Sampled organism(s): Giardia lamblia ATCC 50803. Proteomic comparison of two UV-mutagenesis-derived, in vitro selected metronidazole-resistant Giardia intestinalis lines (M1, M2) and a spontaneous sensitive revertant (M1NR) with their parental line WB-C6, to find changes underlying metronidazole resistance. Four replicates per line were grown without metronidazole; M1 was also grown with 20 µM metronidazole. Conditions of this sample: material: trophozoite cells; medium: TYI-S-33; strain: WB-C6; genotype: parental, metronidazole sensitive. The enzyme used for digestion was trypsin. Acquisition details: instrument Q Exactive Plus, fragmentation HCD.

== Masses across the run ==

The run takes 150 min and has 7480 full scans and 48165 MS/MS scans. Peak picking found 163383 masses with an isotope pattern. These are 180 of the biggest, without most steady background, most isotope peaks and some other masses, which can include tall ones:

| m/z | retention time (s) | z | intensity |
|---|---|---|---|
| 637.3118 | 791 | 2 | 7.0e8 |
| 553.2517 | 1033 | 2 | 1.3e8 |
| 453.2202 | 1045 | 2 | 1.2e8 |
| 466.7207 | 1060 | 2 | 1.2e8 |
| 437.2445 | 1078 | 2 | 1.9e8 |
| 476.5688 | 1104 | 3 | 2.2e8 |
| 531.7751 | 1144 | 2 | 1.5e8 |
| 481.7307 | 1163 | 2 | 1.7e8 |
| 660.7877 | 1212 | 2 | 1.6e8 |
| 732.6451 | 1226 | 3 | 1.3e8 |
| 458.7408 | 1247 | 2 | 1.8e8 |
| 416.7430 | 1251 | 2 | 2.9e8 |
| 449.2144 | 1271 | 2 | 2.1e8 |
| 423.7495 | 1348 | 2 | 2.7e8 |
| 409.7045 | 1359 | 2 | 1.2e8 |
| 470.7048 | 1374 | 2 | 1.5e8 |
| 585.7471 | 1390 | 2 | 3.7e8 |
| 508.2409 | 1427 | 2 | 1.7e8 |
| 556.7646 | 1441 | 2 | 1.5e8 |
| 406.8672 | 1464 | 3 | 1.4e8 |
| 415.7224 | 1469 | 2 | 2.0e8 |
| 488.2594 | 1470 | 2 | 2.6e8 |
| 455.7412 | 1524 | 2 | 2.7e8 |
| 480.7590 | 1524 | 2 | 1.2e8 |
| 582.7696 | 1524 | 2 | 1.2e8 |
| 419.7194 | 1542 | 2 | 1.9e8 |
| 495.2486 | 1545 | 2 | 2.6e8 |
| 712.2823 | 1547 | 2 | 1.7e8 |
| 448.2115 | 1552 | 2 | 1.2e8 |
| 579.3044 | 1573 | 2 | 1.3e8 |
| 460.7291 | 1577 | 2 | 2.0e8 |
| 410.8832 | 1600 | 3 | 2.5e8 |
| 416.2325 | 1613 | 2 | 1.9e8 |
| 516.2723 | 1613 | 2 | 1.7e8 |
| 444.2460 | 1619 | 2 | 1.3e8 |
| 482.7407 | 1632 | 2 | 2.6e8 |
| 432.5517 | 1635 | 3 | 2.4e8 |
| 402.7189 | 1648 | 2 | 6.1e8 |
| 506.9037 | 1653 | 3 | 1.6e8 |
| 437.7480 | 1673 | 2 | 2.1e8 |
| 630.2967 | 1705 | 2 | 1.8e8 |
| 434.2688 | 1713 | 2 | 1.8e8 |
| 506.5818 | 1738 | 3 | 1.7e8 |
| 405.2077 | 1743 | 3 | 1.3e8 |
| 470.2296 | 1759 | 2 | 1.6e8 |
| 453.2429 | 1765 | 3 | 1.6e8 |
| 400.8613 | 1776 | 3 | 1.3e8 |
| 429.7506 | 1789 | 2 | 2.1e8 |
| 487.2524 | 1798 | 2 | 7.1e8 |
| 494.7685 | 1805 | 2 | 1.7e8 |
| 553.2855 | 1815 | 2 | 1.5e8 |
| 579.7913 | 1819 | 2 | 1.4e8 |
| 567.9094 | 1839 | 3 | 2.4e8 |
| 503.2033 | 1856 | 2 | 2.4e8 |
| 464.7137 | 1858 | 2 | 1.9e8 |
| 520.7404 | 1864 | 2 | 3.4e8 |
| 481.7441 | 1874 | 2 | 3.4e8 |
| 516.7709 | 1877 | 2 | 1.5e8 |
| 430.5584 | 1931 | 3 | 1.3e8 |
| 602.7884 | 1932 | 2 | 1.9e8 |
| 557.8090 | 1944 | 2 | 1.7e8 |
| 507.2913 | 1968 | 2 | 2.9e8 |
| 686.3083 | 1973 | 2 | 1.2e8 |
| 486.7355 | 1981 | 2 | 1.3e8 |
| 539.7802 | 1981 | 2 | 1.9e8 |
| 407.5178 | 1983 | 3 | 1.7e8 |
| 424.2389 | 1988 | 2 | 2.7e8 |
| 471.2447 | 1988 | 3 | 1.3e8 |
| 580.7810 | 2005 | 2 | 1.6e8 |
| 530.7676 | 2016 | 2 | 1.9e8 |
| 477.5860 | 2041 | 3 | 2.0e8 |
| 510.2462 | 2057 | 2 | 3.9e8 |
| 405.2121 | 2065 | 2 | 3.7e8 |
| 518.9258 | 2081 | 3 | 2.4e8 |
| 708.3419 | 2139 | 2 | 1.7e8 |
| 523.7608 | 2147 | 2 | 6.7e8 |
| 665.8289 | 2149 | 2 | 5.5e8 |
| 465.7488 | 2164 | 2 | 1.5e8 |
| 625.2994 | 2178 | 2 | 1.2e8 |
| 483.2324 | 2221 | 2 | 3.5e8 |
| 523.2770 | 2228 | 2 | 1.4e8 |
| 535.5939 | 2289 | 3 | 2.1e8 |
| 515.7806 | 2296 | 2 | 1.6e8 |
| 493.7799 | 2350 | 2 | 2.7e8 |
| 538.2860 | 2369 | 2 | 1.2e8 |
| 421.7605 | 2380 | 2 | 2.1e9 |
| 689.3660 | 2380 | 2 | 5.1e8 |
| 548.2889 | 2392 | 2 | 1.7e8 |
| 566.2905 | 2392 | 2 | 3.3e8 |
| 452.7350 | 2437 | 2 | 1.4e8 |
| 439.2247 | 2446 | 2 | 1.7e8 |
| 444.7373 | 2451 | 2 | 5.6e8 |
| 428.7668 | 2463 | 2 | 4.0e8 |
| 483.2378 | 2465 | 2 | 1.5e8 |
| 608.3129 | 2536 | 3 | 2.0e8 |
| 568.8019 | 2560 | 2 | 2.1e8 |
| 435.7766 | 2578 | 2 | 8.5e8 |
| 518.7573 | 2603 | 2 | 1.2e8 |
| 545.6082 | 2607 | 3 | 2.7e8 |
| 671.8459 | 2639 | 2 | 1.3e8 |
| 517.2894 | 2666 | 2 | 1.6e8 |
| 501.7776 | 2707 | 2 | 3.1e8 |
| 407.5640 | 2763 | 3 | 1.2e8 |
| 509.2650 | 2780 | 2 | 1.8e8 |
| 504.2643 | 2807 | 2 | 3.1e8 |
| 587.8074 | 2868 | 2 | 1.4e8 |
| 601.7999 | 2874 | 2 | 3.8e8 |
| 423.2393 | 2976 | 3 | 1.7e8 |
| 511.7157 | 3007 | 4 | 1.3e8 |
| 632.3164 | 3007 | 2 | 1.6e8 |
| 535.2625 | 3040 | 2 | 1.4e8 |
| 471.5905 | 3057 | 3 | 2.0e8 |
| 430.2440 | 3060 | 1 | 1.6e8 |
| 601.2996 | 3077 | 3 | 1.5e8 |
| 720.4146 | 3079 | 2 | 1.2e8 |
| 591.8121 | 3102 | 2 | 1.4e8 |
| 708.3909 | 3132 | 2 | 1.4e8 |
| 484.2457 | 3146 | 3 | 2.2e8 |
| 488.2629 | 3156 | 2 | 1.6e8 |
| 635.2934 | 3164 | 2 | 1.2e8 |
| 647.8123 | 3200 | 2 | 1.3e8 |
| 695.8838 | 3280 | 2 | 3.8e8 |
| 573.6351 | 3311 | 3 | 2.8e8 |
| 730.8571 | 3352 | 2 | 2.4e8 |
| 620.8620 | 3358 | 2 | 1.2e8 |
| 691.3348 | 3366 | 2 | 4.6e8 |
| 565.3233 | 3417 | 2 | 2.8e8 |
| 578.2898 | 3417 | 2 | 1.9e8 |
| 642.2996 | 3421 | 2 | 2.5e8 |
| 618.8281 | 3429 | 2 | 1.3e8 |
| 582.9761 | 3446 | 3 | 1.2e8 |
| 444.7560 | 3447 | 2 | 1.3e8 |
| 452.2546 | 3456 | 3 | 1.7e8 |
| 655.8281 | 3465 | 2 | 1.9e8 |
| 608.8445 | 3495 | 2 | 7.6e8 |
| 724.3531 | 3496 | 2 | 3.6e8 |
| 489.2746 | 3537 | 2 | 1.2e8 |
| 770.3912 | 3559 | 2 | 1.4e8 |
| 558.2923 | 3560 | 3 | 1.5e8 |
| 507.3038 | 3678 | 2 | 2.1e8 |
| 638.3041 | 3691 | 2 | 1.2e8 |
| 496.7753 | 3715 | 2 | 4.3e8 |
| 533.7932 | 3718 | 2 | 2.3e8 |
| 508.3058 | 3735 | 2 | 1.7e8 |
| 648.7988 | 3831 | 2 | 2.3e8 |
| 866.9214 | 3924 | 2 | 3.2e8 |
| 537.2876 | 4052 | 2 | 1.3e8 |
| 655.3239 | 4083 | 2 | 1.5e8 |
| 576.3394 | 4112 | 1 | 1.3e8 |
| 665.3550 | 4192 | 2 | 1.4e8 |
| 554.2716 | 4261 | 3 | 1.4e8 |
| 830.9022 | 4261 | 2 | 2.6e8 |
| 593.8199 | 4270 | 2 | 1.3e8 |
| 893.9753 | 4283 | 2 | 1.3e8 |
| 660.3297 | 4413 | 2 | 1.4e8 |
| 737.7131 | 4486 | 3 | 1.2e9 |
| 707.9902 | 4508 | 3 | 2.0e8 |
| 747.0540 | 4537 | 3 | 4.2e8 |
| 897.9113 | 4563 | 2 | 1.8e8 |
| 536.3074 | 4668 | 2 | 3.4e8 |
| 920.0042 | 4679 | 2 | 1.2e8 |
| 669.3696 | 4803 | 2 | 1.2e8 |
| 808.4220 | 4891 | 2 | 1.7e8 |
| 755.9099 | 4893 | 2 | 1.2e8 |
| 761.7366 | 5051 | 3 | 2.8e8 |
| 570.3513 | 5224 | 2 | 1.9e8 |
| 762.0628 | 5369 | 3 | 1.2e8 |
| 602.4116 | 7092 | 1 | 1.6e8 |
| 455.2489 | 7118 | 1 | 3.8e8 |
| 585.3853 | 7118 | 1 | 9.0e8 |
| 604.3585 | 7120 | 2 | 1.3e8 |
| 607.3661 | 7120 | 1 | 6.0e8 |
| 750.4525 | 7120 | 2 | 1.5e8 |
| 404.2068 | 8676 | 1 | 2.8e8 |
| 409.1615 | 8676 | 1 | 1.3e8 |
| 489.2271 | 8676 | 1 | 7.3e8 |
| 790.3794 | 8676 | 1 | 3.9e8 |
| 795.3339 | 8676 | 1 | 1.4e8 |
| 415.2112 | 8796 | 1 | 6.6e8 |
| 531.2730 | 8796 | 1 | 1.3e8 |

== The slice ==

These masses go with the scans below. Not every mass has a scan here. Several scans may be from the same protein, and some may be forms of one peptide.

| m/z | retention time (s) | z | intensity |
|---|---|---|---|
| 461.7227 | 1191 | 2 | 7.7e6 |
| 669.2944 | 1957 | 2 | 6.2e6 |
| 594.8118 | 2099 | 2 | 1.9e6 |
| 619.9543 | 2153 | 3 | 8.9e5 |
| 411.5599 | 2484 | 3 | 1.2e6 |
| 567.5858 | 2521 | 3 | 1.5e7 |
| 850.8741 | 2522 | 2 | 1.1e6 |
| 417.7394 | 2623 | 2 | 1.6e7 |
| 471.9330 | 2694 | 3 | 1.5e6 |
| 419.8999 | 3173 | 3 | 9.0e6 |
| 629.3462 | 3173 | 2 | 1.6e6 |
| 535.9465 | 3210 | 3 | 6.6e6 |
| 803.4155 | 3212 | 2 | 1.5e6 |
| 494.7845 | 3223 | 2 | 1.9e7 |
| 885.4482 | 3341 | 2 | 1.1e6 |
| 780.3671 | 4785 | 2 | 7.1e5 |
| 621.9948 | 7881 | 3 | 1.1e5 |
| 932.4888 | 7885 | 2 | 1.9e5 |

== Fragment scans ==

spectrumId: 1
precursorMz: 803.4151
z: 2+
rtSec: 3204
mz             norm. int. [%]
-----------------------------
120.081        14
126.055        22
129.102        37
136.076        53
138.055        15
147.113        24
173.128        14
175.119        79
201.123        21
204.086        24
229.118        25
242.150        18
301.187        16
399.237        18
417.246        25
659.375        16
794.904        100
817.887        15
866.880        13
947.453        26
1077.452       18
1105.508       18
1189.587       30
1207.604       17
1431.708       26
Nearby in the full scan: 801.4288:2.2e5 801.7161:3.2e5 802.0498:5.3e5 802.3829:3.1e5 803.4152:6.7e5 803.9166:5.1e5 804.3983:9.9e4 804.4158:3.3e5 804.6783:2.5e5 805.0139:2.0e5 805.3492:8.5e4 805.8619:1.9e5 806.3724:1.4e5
Candidate: RIEQQYELELER, probability 90%
Source protein: UvrB/uvrC motif-containing protein (GL50803_007444, A8BYZ0)
Peak labels:
imm(Y)	136.076
y1	175.119
b3	399.237
y3	417.246
y5	659.375
precursor-NH3++	794.904
b7	947.453
b9	1189.587
y9	1207.604
b11	1431.708

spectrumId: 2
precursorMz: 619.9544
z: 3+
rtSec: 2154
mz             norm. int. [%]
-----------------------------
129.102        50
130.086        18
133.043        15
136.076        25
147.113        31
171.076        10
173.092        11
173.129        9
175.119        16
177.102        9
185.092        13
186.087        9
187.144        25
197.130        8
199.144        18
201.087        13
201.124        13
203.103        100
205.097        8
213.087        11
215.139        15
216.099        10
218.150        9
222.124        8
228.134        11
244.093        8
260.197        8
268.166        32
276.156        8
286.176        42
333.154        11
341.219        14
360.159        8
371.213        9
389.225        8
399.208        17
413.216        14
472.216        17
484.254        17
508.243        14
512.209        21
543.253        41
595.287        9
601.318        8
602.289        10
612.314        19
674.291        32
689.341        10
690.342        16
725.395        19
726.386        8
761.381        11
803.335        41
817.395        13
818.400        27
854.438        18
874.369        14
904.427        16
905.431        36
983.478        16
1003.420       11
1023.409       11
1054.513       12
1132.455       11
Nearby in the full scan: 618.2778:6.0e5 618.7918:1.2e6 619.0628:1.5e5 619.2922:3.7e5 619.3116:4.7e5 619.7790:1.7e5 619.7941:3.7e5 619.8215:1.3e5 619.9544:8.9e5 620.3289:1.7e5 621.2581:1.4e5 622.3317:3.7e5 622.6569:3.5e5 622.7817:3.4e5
Candidate: READAMEAEEIQAHEK at M+1, probability 99%
Source protein: UvrB/uvrC motif-containing protein (GL50803_007444, A8BYZ0)
Peak labels:
y1-H2O	129.102
y1-NH3	130.086
y1	147.113
y2	276.156
y3	413.216
b4	472.216
y4	484.254
b5	543.253
y5-NH3	595.287
y5	612.314
b6	674.291
y6	725.395
b7	803.335
y7	854.438
b8	874.369
y8	983.478
b9	1003.420
y9	1054.513
b10	1132.455

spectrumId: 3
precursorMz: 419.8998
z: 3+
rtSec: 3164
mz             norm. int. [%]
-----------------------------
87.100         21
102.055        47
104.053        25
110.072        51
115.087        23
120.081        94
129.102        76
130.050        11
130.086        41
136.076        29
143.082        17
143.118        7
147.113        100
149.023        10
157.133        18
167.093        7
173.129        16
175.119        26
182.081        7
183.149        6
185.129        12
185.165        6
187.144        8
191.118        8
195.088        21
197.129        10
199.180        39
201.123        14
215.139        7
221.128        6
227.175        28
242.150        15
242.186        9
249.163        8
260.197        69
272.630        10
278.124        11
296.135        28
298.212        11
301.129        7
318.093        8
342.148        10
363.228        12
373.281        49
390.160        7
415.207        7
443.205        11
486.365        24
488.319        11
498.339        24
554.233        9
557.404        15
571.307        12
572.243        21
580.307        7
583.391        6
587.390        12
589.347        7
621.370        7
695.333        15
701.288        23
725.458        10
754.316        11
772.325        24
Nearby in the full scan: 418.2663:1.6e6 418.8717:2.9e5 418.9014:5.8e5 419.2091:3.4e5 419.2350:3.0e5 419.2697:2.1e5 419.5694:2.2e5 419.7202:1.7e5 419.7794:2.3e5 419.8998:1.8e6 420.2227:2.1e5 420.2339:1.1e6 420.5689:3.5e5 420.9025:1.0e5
Candidate: TGHFEEAIILK, probability 99%
Source protein: UvrB/uvrC motif-containing protein (GL50803_007444, A8BYZ0)
Peak labels:
imm(E)	102.055
imm(H)	110.072
imm(F)	120.081
y1-H2O	129.102
y1-NH3	130.086
y1	147.113
int AI-CO	157.133
int GH-CO	167.093
int AI	185.129
y3++	187.144
int GH	195.088
int II-CO	199.180
int II	227.175
y2-H2O	242.186
y2	260.197
b3-H2O	278.124
b3	296.135
int AII	298.212
y3	373.281
a4	415.207
b4	443.205
y4	486.365
b5-H2O	554.233
y5	557.404
b5	572.243
b6	701.288
b7-H2O	754.316
b7	772.325

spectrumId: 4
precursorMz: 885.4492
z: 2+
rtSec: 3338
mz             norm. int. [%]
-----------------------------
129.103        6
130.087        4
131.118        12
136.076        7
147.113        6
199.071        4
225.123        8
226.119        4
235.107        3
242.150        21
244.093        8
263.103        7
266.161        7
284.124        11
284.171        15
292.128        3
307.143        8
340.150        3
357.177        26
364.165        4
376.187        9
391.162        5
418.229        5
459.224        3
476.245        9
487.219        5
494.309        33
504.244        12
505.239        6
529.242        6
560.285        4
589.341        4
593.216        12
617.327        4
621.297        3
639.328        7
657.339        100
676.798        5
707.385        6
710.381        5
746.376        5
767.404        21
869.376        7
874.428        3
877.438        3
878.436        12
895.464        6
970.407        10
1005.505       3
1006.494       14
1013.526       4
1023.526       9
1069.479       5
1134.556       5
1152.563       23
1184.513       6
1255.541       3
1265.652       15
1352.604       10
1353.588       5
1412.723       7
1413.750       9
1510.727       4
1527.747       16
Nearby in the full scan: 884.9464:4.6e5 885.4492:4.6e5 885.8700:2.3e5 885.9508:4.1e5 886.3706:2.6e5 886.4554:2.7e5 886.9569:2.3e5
Candidate: LQDFLEQQGSEPIHK at M+1, probability 99%
Source protein: UvrB/uvrC motif-containing protein (GL50803_007444, A8BYZ0)
Peak labels:
y1-H2O	129.103
y1-NH3	130.087
y1	147.113
b2-NH3	225.123
int DF-CO	235.107
b2	242.150
int QD	244.093
int DF	263.103
y2-H2O	266.161
y2	284.171
b3-NH3	340.150
b3	357.177
int DFL	376.187
int QDF	391.162
b4-NH3	487.219
y4	494.309
b4	504.244
b5	617.327
y6	710.381
b6	746.376
y7	767.404
b7	874.428
y8-NH3	878.436
y8	895.464
y9-H2O	1005.505
y9-NH3	1006.494
y9	1023.526
y10-H2O	1134.556
y10	1152.563
y11	1265.652
y12	1412.723
y13-NH3	1510.727
y13	1527.747

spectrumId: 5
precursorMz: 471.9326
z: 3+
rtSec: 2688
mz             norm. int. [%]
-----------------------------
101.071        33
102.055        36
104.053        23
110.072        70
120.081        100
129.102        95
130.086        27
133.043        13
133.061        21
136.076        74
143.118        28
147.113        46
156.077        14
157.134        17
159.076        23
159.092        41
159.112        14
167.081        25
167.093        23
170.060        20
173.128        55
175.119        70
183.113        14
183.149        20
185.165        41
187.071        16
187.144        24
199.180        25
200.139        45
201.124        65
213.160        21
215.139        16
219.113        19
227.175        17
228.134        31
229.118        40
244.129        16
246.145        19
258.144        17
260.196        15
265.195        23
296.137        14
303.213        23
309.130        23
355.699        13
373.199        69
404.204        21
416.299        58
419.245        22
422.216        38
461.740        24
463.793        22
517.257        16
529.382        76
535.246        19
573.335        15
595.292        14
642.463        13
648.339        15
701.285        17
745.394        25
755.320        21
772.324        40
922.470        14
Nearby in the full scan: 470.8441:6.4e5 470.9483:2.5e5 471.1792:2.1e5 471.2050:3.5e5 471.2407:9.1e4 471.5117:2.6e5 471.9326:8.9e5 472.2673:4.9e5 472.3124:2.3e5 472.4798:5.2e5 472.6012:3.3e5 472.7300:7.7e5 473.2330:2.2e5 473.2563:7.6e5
Against scan 3, the neutral mass is about 156.10 Da heavier. The peaks in common include scan 3's b3, b6 and b7. Moved by the same mass, divided by the ion's charge: scan 3's y1 to 303.213 (y2 here), y2 to 416.299 (y3 here), y3 to 529.382 (y4 here), y3++ to 265.195 (y4++ here), y4 to 642.463 (y5 here).
Candidate: TGHFEEAIILKR, probability 99%
Source protein: UvrB/uvrC motif-containing protein (GL50803_007444, A8BYZ0)
Peak labels:
imm(E)	102.055
imm(H)	110.072
imm(F)	120.081
b2	159.076
y1	175.119
y3-NH3++	200.139
y4++	265.195
b3	296.137
y2	303.213
y3	416.299
y10+++	419.245
y4	529.382
y5	642.463
b6	701.285
b7	772.324

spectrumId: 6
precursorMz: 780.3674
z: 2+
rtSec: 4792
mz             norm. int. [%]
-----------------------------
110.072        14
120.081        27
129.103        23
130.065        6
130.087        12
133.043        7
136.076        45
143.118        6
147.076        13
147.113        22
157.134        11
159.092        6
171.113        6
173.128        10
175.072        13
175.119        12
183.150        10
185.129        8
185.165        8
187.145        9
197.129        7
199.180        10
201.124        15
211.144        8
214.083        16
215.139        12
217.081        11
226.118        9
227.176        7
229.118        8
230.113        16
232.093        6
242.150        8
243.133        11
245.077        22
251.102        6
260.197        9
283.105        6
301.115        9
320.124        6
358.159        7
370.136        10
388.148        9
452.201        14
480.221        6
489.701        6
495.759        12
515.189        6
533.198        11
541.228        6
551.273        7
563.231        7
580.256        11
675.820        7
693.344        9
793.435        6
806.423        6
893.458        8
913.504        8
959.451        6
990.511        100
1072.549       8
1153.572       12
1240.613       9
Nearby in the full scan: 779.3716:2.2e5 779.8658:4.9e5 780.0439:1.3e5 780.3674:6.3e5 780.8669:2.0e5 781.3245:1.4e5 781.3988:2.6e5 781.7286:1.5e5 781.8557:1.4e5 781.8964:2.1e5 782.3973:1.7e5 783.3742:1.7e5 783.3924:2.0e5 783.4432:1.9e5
Candidate: DELEIEYN[Deamidated]YELK at M+1, probability 35%; else DELEIEYNYELK at M+2, probability 5%
Deamidation and a 13C precursor both add about 1 Da.
Source protein: UvrB/uvrC motif-containing protein (GL50803_007444, A8BYZ0), if the peptide is right
Peak labels (best match):
y1-H2O	129.103
y1-NH3	130.087
imm(Y)	136.076
y1	147.113
a2	217.081
b2	245.077
y2	260.197
b3	358.159
y7++	480.221

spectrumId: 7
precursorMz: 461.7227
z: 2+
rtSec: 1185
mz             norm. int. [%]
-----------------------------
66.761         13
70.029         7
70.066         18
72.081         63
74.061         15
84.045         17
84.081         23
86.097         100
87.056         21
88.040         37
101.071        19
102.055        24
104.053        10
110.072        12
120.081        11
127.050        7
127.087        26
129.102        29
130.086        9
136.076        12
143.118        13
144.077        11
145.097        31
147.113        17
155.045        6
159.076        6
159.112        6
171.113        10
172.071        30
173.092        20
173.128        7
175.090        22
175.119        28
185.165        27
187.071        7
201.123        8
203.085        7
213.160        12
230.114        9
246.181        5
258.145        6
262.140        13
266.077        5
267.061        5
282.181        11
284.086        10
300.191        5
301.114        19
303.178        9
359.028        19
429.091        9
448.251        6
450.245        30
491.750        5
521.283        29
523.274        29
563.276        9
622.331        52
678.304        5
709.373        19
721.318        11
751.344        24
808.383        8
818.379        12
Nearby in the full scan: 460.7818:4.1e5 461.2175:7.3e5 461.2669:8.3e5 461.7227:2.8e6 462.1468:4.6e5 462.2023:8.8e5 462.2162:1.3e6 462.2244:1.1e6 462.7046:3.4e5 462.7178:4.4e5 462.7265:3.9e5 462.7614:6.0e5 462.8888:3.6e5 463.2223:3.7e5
Candidate: NGETAFQR, probability 99%
Source protein: UvrB/uvrC motif-containing protein (GL50803_007444, A8BYZ0)
Peak labels:
imm(T)	74.061
imm(E-H2O)	84.045
a1	87.056
imm(Q)	101.071
imm(E)	102.055
imm(F)	120.081
a2	144.077
b2-NH3	155.045
b2	172.071
y1	175.119
b3-NH3	284.086
b3	301.114
y2	303.178
y3	450.245
y4	521.283
y5	622.331

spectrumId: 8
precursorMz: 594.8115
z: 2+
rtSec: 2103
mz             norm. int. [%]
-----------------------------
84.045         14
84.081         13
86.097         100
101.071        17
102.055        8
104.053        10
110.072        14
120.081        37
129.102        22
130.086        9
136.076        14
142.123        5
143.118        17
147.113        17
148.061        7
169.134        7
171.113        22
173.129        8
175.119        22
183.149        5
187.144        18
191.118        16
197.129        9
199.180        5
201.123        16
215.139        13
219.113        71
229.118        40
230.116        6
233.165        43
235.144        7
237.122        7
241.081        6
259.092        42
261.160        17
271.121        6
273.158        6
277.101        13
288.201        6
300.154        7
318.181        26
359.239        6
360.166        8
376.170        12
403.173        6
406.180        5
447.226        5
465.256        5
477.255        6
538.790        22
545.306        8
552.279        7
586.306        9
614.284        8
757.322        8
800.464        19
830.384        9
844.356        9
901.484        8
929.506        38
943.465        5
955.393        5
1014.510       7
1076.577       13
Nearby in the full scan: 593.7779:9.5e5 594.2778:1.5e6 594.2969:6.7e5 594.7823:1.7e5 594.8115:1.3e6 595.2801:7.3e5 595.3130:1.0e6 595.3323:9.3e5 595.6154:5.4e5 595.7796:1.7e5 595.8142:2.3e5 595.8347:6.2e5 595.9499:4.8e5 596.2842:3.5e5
Candidate: MRDQIGELAR, probability 99%
Source protein: UvrB/uvrC motif-containing protein (GL50803_007444, A8BYZ0)
Peak labels:
imm(E-H2O)	84.045
imm(L/I)	86.097
imm(Q)	101.071
imm(E)	102.055
imm(M)	104.053
y1	175.119
b2-NH3	271.121
y5++	273.158
int IGE	300.154
y3	359.239
b3	403.173
y5	545.306
precursor-NH3++	586.306
b7	830.384
y8	901.484
b8	943.465
b9	1014.510
Probable second peptide in the scan: IFEGERPLTK, 2+, precursor 595.33. Ions: y1 147.113, b2 261.160, b4 447.226, y7 800.464, y8 929.506, y9 1076.577

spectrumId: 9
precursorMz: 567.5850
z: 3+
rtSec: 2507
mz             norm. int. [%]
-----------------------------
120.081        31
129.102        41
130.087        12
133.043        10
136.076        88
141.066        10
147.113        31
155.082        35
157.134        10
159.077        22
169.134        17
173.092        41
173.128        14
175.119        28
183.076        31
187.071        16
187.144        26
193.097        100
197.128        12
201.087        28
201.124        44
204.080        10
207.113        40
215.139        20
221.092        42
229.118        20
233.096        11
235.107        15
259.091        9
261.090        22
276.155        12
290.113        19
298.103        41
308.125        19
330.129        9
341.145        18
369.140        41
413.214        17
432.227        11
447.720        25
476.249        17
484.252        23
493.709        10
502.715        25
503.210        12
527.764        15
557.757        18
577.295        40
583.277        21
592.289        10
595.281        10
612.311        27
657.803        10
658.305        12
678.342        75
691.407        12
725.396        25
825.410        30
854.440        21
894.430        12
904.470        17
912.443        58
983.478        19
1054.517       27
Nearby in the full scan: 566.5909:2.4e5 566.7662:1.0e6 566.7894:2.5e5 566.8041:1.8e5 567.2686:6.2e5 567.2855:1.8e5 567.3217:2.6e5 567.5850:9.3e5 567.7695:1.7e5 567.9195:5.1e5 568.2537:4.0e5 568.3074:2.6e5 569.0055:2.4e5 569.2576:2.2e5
Candidate: EADAMEAEEIQAHEK, probability 99%
Source protein: UvrB/uvrC motif-containing protein (GL50803_007444, A8BYZ0)
Peak labels:
y1-H2O	129.102
y1-NH3	130.087
y1	147.113
a2	173.092
b2-H2O	183.076
b2	201.087
y3++	207.113
y2	276.155
b3-H2O	298.103
int EAE	330.129
b4-H2O	369.140
y3	413.214
y4	484.252
y9++	527.764
y10-H2O++	583.277
y10++	592.289
y5-NH3	595.281
y5	612.311
y11++	657.803
y11++ M+1	658.305
y6	725.396
y7	854.440
y8	983.478
y9	1054.517

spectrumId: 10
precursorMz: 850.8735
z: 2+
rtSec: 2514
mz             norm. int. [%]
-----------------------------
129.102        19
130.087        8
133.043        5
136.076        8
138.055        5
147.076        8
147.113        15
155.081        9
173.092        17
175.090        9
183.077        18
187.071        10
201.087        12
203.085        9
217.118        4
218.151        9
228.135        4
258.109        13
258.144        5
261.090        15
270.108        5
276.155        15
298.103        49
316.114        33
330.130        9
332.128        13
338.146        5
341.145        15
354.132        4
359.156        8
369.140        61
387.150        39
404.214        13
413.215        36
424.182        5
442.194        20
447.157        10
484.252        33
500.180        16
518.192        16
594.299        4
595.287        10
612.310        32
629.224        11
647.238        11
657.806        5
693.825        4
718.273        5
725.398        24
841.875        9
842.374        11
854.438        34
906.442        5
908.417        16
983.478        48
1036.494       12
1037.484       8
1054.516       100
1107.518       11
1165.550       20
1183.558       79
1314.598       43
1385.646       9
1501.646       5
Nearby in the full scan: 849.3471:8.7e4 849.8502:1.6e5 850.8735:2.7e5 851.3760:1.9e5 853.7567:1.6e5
The same neutral mass as scan 9, at another charge and at about the same time. Recurring here: that scan's y3, y4, y5, y6, y7, y8, y9 and y11++.
Candidate: EADAMEAEEIQAHEK, probability 99%
Source protein: UvrB/uvrC motif-containing protein (GL50803_007444, A8BYZ0)
Peak labels:
y1-H2O	129.102
y1-NH3	130.087
y1	147.113
a2	173.092
int AM-CO	175.090
b2-H2O	183.077
int AD	187.071
b2	201.087
int AM	203.085
int ADA	258.109
y2-H2O	258.144
int ME	261.090
y2	276.155
b3-H2O	298.103
b3	316.114
int EAE	330.130
int AME	332.128
int AHE	338.146
a4	359.156
b4-H2O	369.140
b4	387.150
y3	413.215
int DAME	447.157
y4	484.252
b5-H2O	500.180
b5	518.192
y5-H2O	594.299
y5-NH3	595.287
y5	612.310
b6-H2O	629.224
b6	647.238
y11++	657.806
b7	718.273
y6	725.398
precursor-H2O++	841.875
precursor-H2O++ M+1	842.374
y7	854.438
y8	983.478
y9-NH3	1037.484
y9	1054.516
y10-H2O	1165.550
y10	1183.558
y11	1314.598
y12	1385.646

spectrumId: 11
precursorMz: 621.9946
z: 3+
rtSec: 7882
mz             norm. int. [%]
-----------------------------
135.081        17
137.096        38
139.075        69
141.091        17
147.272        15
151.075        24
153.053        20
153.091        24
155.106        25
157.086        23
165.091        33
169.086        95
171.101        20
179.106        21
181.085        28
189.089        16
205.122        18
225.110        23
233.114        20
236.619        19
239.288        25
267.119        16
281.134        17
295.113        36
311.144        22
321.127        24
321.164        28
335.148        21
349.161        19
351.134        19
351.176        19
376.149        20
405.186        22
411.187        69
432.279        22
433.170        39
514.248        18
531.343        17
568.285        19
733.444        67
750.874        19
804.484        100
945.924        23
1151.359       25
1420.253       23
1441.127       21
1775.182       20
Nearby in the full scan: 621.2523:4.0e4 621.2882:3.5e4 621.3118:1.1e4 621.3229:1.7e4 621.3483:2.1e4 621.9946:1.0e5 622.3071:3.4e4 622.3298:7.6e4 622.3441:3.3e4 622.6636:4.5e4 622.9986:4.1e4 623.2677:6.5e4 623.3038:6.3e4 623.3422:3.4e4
Candidate: [Acetyl]-ADFGLEASNIASTIATLK, probability 90%
Source protein: UvrB/uvrC motif-containing protein (GL50803_007444, A8BYZ0)
Peak labels:
b3	376.149
y4	432.279
b4	433.170
y7	733.444
y8	804.484

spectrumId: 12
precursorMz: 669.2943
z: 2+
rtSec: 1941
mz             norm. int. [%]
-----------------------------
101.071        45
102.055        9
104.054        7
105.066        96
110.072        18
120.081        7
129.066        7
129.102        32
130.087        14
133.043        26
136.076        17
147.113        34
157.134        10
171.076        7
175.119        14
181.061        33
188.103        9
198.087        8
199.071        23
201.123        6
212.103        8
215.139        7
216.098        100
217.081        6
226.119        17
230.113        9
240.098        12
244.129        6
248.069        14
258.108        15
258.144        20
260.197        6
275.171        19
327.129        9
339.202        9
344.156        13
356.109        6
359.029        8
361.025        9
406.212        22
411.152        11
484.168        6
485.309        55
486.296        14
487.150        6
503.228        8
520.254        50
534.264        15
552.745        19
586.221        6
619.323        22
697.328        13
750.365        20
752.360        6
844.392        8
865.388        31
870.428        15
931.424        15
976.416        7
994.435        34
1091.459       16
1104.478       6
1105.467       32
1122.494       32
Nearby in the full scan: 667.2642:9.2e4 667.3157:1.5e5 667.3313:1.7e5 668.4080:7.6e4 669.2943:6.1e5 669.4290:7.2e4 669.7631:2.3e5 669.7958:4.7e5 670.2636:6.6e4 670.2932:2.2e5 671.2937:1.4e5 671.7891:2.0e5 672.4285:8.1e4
Candidate: SQQEDMVNMQK, probability 99%
Source protein: UvrB/uvrC motif-containing protein (GL50803_007444, A8BYZ0)
Peak labels:
imm(Q)	101.071
imm(E)	102.055
imm(M)	104.054
y1-H2O	129.102
y1-NH3	130.087
y1	147.113
a2	188.103
b2-H2O	198.087
b2-NH3	199.071
b2	216.098
int QE-CO	230.113
int QE-H2O	240.098
int QE	258.108
y2-NH3	258.144
y2	275.171
b3-NH3	327.129
b3	344.156
y3	406.212
y4-NH3	503.228
y4	520.254
y9-H2O++	552.745
y5	619.323
y6	750.365
y7	865.388
y8-H2O	976.416
y8	994.435
y9-H2O	1104.478
y9-NH3	1105.467
y9	1122.494

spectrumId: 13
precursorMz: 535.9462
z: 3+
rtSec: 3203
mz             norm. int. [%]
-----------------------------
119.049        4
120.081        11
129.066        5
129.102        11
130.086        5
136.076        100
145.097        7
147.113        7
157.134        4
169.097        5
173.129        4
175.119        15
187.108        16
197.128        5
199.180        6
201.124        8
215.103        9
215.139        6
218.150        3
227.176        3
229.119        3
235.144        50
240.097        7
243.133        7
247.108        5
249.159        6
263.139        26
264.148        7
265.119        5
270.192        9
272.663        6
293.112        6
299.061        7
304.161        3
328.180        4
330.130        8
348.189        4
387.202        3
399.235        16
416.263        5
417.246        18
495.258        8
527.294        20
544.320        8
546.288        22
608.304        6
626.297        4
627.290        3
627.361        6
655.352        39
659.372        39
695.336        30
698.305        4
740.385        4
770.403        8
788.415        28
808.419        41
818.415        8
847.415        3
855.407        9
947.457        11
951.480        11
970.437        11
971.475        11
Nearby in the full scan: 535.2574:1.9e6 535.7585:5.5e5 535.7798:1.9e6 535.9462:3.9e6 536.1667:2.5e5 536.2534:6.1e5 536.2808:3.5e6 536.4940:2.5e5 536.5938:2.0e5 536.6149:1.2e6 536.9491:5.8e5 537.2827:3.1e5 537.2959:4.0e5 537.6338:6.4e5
The same neutral mass as scan 1, in a different charge state and at about the same time. The peaks in common include that scan's b3, b7, y1, y3 and y5.
Candidate: RIEQQYELELER, probability 99%
Source protein: UvrB/uvrC motif-containing protein (GL50803_007444, A8BYZ0)
Peak labels:
imm(Y)	136.076
y1	175.119
int IE-CO	215.139
int IE	243.133
b4++	264.148
int YE-CO	265.119
b2	270.192
int YE	293.112
y2	304.161
b5++	328.180
b3	399.235
y3	417.246
b4	527.294
y4	546.288
a5	627.361
b5	655.352
y5	659.372
y6-H2O	770.403
y6	788.415
b6	818.415
b7	947.457
y7	951.480
Probable second peptide in the scan: VDDLMFNSK, 2+, precursor 534.76. Ions: y1 147.113, b2 215.103, b3 330.130, y3 348.189, y4 495.258, y5 626.297

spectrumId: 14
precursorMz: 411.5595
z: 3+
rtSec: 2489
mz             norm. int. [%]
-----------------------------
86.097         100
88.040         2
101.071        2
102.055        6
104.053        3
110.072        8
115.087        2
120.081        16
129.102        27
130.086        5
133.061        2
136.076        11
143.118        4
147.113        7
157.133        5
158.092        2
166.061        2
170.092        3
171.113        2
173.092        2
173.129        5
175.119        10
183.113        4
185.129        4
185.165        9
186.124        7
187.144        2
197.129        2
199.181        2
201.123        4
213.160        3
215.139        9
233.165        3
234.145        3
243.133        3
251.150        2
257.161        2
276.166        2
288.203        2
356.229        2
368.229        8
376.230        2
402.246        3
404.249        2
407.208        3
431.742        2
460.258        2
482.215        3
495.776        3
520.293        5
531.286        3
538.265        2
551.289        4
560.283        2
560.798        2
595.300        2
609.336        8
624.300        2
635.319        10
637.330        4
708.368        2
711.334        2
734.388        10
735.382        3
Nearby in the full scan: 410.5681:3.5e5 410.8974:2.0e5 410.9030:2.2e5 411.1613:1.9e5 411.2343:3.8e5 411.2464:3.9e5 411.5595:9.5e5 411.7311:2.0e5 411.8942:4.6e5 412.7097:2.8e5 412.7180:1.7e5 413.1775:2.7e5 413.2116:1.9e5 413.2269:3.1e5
Candidate: IEAGKVDIMTR, probability 99%
Source protein: UvrB/uvrC motif-containing protein (GL50803_007444, A8BYZ0)
Peak labels:
imm(L/I)	86.097
imm(D)	88.040
imm(E)	102.055
imm(M)	104.053
y1-NH3	158.092
y1	175.119
int GK	186.124
a2	215.139
b2	243.133
int AGK	257.161
y2	276.166
int AGKV	356.229
y3	407.208
y7++	431.742
y8++	460.258
y9++	495.776
y4	520.293
y10-H2O++	551.289
y5	635.319
y6	734.388

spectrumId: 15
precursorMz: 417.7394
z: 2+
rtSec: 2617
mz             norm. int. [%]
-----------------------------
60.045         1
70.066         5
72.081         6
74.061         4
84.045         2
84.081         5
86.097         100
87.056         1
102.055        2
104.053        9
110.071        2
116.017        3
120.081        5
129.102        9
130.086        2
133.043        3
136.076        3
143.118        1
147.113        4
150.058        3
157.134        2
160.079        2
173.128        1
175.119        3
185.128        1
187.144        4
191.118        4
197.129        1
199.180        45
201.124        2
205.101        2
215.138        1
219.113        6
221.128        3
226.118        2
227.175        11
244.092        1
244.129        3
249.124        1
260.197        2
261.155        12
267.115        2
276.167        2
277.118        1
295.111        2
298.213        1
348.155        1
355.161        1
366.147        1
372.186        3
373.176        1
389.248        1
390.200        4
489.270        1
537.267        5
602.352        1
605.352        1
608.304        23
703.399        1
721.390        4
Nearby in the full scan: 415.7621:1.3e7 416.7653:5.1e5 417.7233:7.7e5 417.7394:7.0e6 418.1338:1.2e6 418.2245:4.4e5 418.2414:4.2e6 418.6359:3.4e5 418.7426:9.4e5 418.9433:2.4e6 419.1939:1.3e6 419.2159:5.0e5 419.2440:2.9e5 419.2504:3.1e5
Candidate: LLAFENK, probability 99%
Source protein: UvrB/uvrC motif-containing protein (GL50803_007444, A8BYZ0)
Peak labels:
imm(E-H2O)	84.045
imm(K-NH3)	84.081
imm(L/I)	86.097
imm(N)	87.056
imm(E)	102.055
imm(F)	120.081
y1-H2O	129.102
y1-NH3	130.086
y1	147.113
int LA-CO	157.134
int LA	185.128
int AF-CO	191.118
a2	199.180
int AF	219.113
b2	227.175
int EN	244.092
y2-NH3	244.129
int FE-CO	249.124
y2	261.155
int FE	277.118
b3	298.213
int AFE	348.155
y3-H2O	372.186
y3-NH3	373.176
y3	390.200
y4	537.267
y5	608.304
y6	721.390

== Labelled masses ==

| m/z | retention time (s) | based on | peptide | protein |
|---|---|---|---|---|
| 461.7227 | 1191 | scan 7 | NGETAFQR | UvrB/uvrC motif-containing protein (A8BYZ0) |
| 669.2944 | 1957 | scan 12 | SQQEDMVNMQK | UvrB/uvrC motif-containing protein (A8BYZ0) |
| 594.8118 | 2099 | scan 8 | MRDQIGELAR | UvrB/uvrC motif-containing protein (A8BYZ0) |
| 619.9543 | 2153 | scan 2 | READAMEAEEIQAHEK at M+1 | UvrB/uvrC motif-containing protein (A8BYZ0) |
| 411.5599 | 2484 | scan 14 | IEAGKVDIMTR | UvrB/uvrC motif-containing protein (A8BYZ0) |
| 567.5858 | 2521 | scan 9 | EADAMEAEEIQAHEK | UvrB/uvrC motif-containing protein (A8BYZ0) |
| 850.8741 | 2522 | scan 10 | EADAMEAEEIQAHEK | UvrB/uvrC motif-containing protein (A8BYZ0) |
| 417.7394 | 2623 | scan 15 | LLAFENK | UvrB/uvrC motif-containing protein (A8BYZ0) |
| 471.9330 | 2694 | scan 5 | TGHFEEAIILKR | UvrB/uvrC motif-containing protein (A8BYZ0) |
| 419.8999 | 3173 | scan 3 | TGHFEEAIILK | UvrB/uvrC motif-containing protein (A8BYZ0) |
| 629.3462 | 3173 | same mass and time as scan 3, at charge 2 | TGHFEEAIILK | UvrB/uvrC motif-containing protein (A8BYZ0) |
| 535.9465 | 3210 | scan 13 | RIEQQYELELER | UvrB/uvrC motif-containing protein (A8BYZ0) |
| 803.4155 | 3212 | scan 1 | RIEQQYELELER | UvrB/uvrC motif-containing protein (A8BYZ0) |
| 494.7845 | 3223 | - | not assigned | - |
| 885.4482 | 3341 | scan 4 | LQDFLEQQGSEPIHK at M+1 | UvrB/uvrC motif-containing protein (A8BYZ0) |
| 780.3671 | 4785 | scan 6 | DELEIEYN[Deamidated]YELK at M+1 (only a guess) | UvrB/uvrC motif-containing protein (A8BYZ0), if the peptide is right |
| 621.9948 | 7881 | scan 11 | [Acetyl]-ADFGLEASNIASTIATLK | UvrB/uvrC motif-containing protein (A8BYZ0) |
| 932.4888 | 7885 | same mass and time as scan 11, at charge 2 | [Acetyl]-ADFGLEASNIASTIATLK | UvrB/uvrC motif-containing protein (A8BYZ0) |

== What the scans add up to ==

- Scans 1, 2, 3, 4, 5, 7, 8, 9, 10, 11, 12, 13, 14 and 15: 12 peptides of UvrB/uvrC motif-containing protein (GL50803_007444, A8BYZ0). These scans cover residues 2-19, 37-57, 66-77, 86-92, 110-117, 139-180 and 193-203 of its 367 residues. Scan 6 may belong here too.